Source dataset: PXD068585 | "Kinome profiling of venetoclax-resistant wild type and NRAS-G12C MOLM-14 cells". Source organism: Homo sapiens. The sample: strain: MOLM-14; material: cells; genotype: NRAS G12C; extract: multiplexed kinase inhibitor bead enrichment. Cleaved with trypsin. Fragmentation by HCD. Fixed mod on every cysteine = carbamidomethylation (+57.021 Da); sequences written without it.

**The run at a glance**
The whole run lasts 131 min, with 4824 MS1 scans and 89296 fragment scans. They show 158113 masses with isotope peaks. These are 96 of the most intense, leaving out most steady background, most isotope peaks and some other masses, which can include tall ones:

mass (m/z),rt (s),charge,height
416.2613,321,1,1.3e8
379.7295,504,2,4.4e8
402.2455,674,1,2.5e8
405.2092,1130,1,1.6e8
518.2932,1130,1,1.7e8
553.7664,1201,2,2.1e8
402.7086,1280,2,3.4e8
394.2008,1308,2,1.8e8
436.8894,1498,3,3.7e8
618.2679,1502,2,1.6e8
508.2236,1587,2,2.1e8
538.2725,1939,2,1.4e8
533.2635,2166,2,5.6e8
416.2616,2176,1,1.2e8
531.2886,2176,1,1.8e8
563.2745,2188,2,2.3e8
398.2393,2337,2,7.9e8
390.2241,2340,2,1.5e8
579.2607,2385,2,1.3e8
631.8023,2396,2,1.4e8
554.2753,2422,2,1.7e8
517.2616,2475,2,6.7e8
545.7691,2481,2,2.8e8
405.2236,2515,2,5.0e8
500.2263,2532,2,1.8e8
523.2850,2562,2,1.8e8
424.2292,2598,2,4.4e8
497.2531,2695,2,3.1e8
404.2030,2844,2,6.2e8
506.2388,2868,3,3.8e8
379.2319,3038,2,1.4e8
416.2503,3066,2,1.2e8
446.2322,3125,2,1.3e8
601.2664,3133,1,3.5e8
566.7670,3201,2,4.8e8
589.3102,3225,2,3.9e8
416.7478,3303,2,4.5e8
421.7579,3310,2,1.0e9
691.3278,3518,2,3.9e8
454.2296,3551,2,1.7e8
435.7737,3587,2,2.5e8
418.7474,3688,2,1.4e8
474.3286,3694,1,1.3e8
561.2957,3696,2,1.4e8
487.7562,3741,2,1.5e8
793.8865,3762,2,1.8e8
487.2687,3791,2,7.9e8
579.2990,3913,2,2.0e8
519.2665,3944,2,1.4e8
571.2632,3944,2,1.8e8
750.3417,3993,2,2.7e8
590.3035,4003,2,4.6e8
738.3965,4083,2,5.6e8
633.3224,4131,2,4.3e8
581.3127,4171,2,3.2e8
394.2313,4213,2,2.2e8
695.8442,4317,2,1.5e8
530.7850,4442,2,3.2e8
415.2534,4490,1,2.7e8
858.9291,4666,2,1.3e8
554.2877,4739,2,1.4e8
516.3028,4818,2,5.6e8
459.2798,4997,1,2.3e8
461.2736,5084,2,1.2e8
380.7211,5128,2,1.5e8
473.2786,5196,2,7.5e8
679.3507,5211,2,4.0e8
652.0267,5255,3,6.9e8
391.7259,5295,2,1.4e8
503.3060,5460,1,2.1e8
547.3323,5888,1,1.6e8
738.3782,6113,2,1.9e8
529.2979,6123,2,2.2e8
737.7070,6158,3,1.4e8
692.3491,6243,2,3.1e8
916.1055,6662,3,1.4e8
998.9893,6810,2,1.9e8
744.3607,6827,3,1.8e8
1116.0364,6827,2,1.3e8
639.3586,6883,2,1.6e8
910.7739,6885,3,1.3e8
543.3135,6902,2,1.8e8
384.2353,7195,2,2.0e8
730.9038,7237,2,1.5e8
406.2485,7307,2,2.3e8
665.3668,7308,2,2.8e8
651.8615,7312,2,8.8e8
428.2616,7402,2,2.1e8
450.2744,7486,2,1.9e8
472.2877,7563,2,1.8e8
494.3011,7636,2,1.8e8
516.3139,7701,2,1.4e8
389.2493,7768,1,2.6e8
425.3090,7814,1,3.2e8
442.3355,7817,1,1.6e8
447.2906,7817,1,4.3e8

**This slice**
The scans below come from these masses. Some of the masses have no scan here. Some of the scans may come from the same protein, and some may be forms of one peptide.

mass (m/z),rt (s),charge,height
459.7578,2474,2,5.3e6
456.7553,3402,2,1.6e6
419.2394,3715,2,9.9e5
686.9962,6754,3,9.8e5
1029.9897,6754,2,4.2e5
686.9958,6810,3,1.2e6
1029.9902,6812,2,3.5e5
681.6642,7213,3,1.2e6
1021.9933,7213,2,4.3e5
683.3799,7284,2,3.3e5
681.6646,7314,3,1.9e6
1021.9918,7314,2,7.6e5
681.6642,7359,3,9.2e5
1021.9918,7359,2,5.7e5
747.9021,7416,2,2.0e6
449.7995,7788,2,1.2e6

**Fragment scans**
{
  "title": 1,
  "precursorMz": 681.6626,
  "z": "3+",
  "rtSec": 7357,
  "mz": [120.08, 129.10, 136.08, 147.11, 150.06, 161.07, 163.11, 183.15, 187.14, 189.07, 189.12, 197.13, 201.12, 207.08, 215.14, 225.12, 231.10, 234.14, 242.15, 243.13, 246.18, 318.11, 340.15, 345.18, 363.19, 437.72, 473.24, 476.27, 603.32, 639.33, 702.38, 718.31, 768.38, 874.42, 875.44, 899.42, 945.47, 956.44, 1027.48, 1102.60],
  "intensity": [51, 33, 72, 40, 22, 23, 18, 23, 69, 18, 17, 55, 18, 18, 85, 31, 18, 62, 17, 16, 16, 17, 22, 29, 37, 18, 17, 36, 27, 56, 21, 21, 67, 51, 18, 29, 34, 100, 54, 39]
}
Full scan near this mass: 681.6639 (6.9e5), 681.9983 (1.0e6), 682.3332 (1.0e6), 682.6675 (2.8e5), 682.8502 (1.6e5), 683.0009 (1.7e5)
Candidate: TLLQM(ox)VGDAAAGMEYLESK - 99%
Source protein: Tyrosine-protein kinase Fes/Fps (FES, P07332)
Ions assigned: [(129.10, "y1-18"), (136.08, "Imm-Y"), (147.11, "y1"), (161.07, "int GM-28"), (187.14, "a2"), (189.07, "int GM"), (197.13, "b2-18"), (215.14, "b2"), (225.12, "int LE-18"), (234.14, "y2"), (242.15, "int LQ"), (243.13, "int LE"), (318.11, "int GME"), (345.18, "y3-18"), (363.19, "y3"), (476.27, "y4"), (603.32, "b5"), (639.33, "y5"), (702.38, "b6"), (768.38, "y6"), (899.42, "y7"), (945.47, "b9"), (956.44, "y8"), (1027.48, "y9")]

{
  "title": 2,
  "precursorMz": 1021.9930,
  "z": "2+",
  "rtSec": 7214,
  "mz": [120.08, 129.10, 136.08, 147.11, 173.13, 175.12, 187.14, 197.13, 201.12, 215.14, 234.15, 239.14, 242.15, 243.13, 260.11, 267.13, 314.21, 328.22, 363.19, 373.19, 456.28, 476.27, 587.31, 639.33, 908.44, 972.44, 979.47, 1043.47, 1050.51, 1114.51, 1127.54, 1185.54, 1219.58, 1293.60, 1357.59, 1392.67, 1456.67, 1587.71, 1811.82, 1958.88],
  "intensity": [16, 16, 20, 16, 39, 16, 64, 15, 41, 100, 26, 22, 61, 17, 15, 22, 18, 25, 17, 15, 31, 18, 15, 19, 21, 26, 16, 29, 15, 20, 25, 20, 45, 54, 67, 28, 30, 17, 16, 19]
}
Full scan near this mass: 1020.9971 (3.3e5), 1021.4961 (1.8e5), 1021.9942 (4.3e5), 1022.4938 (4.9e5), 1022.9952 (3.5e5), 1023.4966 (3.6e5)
The same neutral mass as scan 1, in a different charge state, but 2 min earlier. A modification may sit on another residue here, which would move the fragments between the two sites. Recurring here: scan 1's b2, y1, y2, y3, y4 and y5.
Candidate: TLLQMVGDAAAGM(ox)EYLESK - 99%
Source protein: Tyrosine-protein kinase Fes/Fps (FES, P07332)
Ions assigned: [(129.10, "y1-18"), (136.08, "Imm-Y"), (147.11, "y1"), (187.14, "a2"), (197.13, "b2-18"), (215.14, "b2"), (234.15, "y2"), (242.15, "int LQ"), (243.13, "int LE"), (260.11, "int QM"), (328.22, "b3"), (363.19, "y3"), (373.19, "int LQM"), (456.28, "b4"), (476.27, "y4"), (639.33, "y5"), (908.44, "y8-64"), (972.44, "y8"), (979.47, "y9-64"), (1043.47, "y9"), (1050.51, "y10-64"), (1114.51, "y10"), (1185.54, "y11"), (1293.60, "y13-64"), (1357.59, "y13"), (1392.67, "y14-64"), (1456.67, "y14"), (1587.71, "y15"), (1811.82, "y17-17")]

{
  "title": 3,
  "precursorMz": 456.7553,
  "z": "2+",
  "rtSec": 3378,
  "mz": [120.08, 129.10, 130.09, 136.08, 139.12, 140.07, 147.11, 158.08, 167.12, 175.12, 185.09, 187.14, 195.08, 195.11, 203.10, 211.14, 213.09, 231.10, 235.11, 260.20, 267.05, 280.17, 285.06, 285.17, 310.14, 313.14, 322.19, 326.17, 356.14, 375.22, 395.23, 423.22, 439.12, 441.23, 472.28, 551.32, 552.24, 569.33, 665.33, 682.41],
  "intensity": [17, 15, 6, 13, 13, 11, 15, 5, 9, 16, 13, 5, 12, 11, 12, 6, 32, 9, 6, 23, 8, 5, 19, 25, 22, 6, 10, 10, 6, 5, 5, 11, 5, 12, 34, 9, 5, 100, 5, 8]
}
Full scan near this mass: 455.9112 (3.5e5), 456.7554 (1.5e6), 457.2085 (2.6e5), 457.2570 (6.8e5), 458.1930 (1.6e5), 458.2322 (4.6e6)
Candidate: ETLPPDLK - 99%
Source protein: Tyrosine-protein kinase Fes/Fps (FES, P07332)
Ions assigned: [(129.10, "y1-18"), (130.09, "y1-17"), (147.11, "y1"), (167.12, "int PP-28"), (195.11, "int PP"), (203.10, "a2"), (211.14, "int LP"), (213.09, "b2-18"), (231.10, "b2"), (260.20, "y2"), (285.17, "y5(2+)"), (310.14, "int PPD"), (326.17, "b3-18"), (375.22, "y3"), (423.22, "b4-18"), (441.23, "b4"), (472.28, "y4"), (551.32, "y5-18"), (569.33, "y5"), (682.41, "y6")]

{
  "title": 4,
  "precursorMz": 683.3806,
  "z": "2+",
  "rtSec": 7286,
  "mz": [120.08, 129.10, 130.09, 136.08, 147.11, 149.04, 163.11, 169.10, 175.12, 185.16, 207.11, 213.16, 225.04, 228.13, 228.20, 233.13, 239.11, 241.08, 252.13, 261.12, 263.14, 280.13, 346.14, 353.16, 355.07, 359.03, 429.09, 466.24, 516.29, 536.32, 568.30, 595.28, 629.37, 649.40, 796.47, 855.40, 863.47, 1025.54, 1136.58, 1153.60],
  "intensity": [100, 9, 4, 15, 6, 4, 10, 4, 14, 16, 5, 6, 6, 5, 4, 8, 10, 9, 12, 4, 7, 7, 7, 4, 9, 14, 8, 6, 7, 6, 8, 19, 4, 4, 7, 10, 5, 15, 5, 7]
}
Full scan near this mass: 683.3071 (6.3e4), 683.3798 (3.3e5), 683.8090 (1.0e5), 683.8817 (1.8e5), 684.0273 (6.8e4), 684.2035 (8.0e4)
Candidate: LVQGGDFLTFLR - 99%
Source protein: Tyrosine-protein kinase Fes/Fps (FES, P07332)
Ions assigned: [(120.08, "Imm-F"), (175.12, "y1"), (185.16, "a2"), (213.16, "b2"), (228.13, "int VQ"), (536.32, "y4"), (568.30, "y10-18(2+)"), (649.40, "y5"), (796.47, "y6"), (1025.54, "y9"), (1136.58, "y10-17"), (1153.60, "y10")]

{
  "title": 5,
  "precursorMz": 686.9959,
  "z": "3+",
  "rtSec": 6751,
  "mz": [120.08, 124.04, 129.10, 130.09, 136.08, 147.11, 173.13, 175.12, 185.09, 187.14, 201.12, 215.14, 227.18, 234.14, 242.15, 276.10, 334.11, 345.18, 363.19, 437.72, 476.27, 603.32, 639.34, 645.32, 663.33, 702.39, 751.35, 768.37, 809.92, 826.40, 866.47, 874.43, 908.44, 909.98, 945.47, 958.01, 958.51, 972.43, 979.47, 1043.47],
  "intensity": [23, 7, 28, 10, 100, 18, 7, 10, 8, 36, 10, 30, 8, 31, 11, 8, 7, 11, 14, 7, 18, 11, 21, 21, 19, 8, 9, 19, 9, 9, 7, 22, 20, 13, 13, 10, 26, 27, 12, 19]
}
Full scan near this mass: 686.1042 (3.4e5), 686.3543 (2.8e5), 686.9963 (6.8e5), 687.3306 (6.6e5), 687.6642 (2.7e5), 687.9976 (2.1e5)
Relative to scan 2, this peptide measures about 15.99 Da heavier. The peaks in common include that scan's b2, y1, y2, y3, y4, y5, y8 and y9.
Candidate: TLLQM(ox)VGDAAAGM(ox)EYLESK - 99%
Source protein: Tyrosine-protein kinase Fes/Fps (FES, P07332)
Ions assigned: [(129.10, "y1-18"), (130.09, "y1-17"), (136.08, "Imm-Y"), (147.11, "y1"), (187.14, "a2"), (215.14, "b2"), (227.18, "int LL"), (234.14, "y2"), (242.15, "int LQ"), (276.10, "int QM(ox)"), (334.11, "int GM(ox)E"), (345.18, "y3-18"), (363.19, "y3"), (476.27, "y4"), (603.32, "b5"), (639.34, "y5"), (702.39, "b6"), (751.35, "y6-17"), (768.37, "y6"), (874.43, "b8"), (908.44, "y8-64"), (945.47, "b9"), (972.43, "y8"), (979.47, "y18(2+)"), (1043.47, "y9")]

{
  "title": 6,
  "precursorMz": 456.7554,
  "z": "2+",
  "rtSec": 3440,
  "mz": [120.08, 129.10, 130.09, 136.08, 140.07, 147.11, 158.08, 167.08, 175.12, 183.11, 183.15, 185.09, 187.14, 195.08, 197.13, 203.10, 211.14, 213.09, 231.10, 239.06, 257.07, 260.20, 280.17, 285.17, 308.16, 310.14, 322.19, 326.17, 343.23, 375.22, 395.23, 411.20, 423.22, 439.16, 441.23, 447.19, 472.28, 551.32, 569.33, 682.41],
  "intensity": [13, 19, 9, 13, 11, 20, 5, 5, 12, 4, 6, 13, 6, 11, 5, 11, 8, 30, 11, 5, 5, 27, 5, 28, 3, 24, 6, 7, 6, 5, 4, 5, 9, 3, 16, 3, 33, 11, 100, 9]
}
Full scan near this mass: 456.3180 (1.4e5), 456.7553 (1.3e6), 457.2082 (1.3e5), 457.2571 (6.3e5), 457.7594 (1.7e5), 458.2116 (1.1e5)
Same precursor as scan 3. The peaks in common include that scan's b4, y1, y2, y3, y4, y5, y5(2+) and y6.
Candidate: ETLPPDLK - 99%
Source protein: Tyrosine-protein kinase Fes/Fps (FES, P07332)
Ions assigned: [(129.10, "y1-18"), (130.09, "y1-17"), (147.11, "y1"), (183.15, "int LP-28"), (203.10, "a2"), (211.14, "int LP"), (213.09, "b2-18"), (231.10, "b2"), (260.20, "y2"), (285.17, "y5(2+)"), (310.14, "int PPD"), (326.17, "b3-18"), (375.22, "y3"), (423.22, "b4-18"), (441.23, "b4"), (472.28, "y4"), (551.32, "y5-18"), (569.33, "y5"), (682.41, "y6")]

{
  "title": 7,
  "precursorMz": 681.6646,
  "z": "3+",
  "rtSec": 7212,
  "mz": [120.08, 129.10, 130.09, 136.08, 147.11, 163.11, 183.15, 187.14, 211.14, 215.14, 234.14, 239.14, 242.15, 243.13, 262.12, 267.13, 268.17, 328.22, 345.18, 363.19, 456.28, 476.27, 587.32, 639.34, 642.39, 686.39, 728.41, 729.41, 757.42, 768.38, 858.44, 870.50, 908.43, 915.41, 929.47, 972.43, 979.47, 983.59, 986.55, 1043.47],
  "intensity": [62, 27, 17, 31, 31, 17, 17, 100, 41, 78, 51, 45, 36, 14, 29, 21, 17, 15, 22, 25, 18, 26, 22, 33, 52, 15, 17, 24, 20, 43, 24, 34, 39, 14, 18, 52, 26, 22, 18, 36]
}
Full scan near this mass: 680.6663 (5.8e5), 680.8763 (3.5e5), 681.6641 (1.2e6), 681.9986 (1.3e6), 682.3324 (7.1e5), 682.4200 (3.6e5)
The same neutral mass as scan 2, at another charge and at about the same time. Recurring here: that scan's b4, y1, y2, y3, y4, y5, y8 and y9.
Candidate: TLLQMVGDAAAGM(ox)EYLESK - 99%
Source protein: Tyrosine-protein kinase Fes/Fps (FES, P07332)
Ions assigned: [(129.10, "y1-18"), (130.09, "y1-17"), (136.08, "Imm-Y"), (147.11, "y1"), (187.14, "a2"), (215.14, "b2"), (234.14, "y2"), (242.15, "int LQ"), (243.13, "int LE"), (328.22, "b3"), (345.18, "y3-18"), (363.19, "y3"), (456.28, "b4"), (476.27, "y4"), (587.32, "b5"), (639.34, "y5"), (686.39, "b6"), (768.38, "y6"), (858.44, "b8"), (908.43, "y8-64"), (915.41, "y7"), (929.47, "b9"), (972.43, "y8"), (979.47, "y9-64"), (1043.47, "y9")]

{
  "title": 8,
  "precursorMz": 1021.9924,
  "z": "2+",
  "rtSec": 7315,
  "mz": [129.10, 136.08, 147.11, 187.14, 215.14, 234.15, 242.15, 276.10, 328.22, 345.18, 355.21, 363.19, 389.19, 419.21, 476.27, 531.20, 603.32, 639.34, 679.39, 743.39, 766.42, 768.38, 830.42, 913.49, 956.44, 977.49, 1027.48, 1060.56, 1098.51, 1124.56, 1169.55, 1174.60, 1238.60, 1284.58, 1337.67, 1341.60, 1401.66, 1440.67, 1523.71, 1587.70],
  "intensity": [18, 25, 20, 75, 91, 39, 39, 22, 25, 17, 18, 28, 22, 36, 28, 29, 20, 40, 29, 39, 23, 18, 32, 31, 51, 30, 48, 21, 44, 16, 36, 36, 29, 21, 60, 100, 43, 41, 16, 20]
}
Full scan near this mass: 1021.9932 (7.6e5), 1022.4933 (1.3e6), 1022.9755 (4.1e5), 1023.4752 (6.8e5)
Same precursor as scan 2, but 2 min later. A modification may sit on another residue here, which would move the fragments between the two sites. The peaks in common include scan 2's b2, b3, y1, y2, y3, y4, y5 and y15.
Candidate: TLLQM(ox)VGDAAAGMEYLESK - 99%
Source protein: Tyrosine-protein kinase Fes/Fps (FES, P07332)
Ions assigned: [(129.10, "y1-18"), (136.08, "Imm-Y"), (147.11, "y1"), (187.14, "a2"), (215.14, "b2"), (234.15, "y2"), (242.15, "int LQ"), (276.10, "int QM(ox)"), (328.22, "b3"), (345.18, "y3-18"), (363.19, "y3"), (389.19, "int LQM(ox)"), (476.27, "y4"), (603.32, "b5"), (639.34, "y5"), (768.38, "y6"), (956.44, "y8"), (1027.48, "y9"), (1098.51, "y10"), (1169.55, "y11"), (1284.58, "y12"), (1341.60, "y13"), (1440.67, "y14"), (1523.71, "y15-64"), (1587.70, "y15")]

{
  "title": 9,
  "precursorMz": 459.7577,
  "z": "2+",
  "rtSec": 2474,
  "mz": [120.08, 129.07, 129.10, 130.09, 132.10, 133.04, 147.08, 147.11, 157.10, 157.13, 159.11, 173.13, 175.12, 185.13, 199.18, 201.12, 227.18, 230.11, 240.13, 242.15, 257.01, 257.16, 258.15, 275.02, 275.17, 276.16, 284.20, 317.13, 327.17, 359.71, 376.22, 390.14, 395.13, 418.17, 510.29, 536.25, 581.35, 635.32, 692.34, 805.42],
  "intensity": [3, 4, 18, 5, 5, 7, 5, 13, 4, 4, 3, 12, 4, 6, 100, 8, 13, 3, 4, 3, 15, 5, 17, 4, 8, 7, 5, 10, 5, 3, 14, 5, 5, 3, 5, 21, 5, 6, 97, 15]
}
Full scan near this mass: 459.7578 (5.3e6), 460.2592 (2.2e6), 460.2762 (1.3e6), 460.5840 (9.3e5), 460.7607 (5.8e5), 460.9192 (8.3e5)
Candidate: LIGVCTQK - 99%
Source protein: Tyrosine-protein kinase Fes/Fps (FES, P07332)
Ions assigned: [(129.10, "y1-18"), (130.09, "y1-17"), (133.04, "Imm-C(cam)"), (147.11, "y1"), (157.10, "int GV"), (199.18, "a2"), (227.18, "b2"), (230.11, "int TQ"), (257.16, "y2-18"), (258.15, "y2-17"), (275.17, "y2"), (284.20, "b3"), (317.13, "int GVC"), (376.22, "y3"), (390.14, "int CTQ"), (418.17, "int GVCT"), (536.25, "y4"), (635.32, "y5"), (692.34, "y6"), (805.42, "y7")]

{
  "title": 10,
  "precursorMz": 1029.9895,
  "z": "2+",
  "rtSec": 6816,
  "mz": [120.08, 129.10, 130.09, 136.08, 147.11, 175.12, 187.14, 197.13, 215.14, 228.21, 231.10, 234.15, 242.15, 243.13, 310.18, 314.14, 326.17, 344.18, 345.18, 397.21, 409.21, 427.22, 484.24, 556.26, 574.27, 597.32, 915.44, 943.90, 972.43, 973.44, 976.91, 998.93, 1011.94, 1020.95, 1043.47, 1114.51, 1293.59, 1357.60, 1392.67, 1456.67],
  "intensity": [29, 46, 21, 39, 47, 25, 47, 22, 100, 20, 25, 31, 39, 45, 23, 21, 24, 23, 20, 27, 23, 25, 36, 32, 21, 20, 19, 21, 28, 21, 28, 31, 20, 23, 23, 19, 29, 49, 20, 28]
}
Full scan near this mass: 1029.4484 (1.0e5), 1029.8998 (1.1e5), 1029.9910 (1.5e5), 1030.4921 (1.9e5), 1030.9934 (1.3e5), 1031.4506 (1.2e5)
Same neutral mass as scan 5, in a different charge state. The peaks in common include that scan's b2, y1, y2, y8 and y9.
Candidate: TLLQM(ox)VGDAAAGM(ox)EYLESK - 90%
Source protein: Tyrosine-protein kinase Fes/Fps (FES, P07332)
Ions assigned: [(129.10, "y1-18"), (130.09, "y1-17"), (136.08, "Imm-Y"), (147.11, "y1"), (187.14, "a2"), (197.13, "b2-18"), (215.14, "b2"), (234.15, "y2"), (345.18, "y3-18"), (972.43, "y8"), (1043.47, "y9"), (1114.51, "y10"), (1293.59, "y13-64"), (1357.60, "y13"), (1392.67, "y14-64"), (1456.67, "y14")]

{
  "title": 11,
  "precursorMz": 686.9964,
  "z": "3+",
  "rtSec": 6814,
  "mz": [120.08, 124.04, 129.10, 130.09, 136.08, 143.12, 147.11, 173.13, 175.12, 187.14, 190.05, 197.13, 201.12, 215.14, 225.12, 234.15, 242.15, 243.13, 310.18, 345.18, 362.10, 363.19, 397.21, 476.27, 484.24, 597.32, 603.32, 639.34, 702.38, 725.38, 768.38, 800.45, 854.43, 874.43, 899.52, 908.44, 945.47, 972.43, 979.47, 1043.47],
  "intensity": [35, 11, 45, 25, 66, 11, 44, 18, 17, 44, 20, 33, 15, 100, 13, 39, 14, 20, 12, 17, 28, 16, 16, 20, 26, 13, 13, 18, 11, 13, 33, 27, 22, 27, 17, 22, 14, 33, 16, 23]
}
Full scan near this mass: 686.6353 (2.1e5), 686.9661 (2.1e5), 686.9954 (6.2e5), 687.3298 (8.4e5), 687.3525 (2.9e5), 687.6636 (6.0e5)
The same precursor as scan 5. Shared peaks include scan 5's y2, y3, y4, y5, y6, y8, y9 and y18(2+).
Candidate: TLLQM(ox)VGDAAAGM(ox)EYLESK - 99%
Source protein: Tyrosine-protein kinase Fes/Fps (FES, P07332)
Ions assigned: [(129.10, "y1-18"), (130.09, "y1-17"), (136.08, "Imm-Y"), (147.11, "y1"), (187.14, "a2"), (197.13, "b2-18"), (215.14, "b2"), (225.12, "int LE-18"), (234.15, "y2"), (242.15, "int LQ"), (243.13, "int LE"), (345.18, "y3-18"), (363.19, "y3"), (476.27, "y4"), (603.32, "b5"), (639.34, "y5"), (702.38, "b6"), (768.38, "y6"), (874.43, "b8"), (908.44, "y8-64"), (945.47, "b9"), (972.43, "y8"), (979.47, "y18(2+)"), (1043.47, "y9")]

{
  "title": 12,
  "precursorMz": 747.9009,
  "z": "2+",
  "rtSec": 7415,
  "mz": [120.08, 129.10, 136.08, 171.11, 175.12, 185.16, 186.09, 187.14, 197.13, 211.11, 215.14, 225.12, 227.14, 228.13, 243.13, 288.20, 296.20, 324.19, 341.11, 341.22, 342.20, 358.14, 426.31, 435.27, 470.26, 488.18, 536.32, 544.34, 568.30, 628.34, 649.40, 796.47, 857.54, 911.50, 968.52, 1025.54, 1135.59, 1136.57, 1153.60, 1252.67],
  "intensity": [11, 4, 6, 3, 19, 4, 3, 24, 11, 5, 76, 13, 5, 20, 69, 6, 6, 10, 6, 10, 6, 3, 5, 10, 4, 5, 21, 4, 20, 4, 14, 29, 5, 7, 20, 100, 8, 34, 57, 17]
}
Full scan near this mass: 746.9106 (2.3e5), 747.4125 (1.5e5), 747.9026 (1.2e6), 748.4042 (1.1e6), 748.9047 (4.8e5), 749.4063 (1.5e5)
Against scan 4, this peptide measures about 129.04 Da heavier. Recurring here: that scan's y1, y4, y5, y6, y9 and y10. Shifted by that mass: that scan's b2 to 342.20 (b3 here).
Candidate: ELVQGGDFLTFLR - 99%
Source protein: Tyrosine-protein kinase Fes/Fps (FES, P07332)
Ions assigned: [(120.08, "Imm-F"), (175.12, "y1"), (186.09, "int QG"), (215.14, "a2"), (225.12, "b2-18"), (228.13, "int VQ"), (243.13, "b2"), (288.20, "y2"), (324.19, "b3-18"), (341.22, "int LVQ"), (342.20, "b3"), (358.14, "int QGGD"), (435.27, "y3"), (470.26, "b4"), (536.32, "y4"), (568.30, "y10-18(2+)"), (649.40, "y5"), (796.47, "y6"), (911.50, "y7"), (968.52, "y8"), (1025.54, "y9"), (1135.59, "y10-18"), (1136.57, "y10-17"), (1153.60, "y10"), (1252.67, "y11")]

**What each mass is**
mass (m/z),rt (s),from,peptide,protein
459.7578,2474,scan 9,LIGVCTQK,FES
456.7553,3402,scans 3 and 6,ETLPPDLK,FES
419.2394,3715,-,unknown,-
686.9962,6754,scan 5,TLLQM(ox)VGDAAAGM(ox)EYLESK,FES
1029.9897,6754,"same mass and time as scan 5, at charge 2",TLLQM(ox)VGDAAAGM(ox)EYLESK,FES
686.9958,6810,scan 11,TLLQM(ox)VGDAAAGM(ox)EYLESK,FES
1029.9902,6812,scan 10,TLLQM(ox)VGDAAAGM(ox)EYLESK,FES
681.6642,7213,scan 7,TLLQMVGDAAAGM(ox)EYLESK,FES
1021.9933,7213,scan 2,TLLQMVGDAAAGM(ox)EYLESK,FES
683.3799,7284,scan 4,LVQGGDFLTFLR,FES
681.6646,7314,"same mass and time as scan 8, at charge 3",TLLQM(ox)VGDAAAGMEYLESK,FES
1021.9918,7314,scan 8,TLLQM(ox)VGDAAAGMEYLESK,FES
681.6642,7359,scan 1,TLLQM(ox)VGDAAAGMEYLESK,FES
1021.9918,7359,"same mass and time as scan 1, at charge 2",TLLQM(ox)VGDAAAGMEYLESK,FES
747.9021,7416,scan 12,ELVQGGDFLTFLR,FES
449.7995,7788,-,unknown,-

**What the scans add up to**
- Scans 1, 2, 3, 4, 5, 6, 7, 8, 9, 10, 11 and 12: 5 peptides of Tyrosine-protein kinase Fes/Fps (FES, P07332). These scans cover residues 594-601, 622-629, 637-649 and 659-677 of its 822 residues.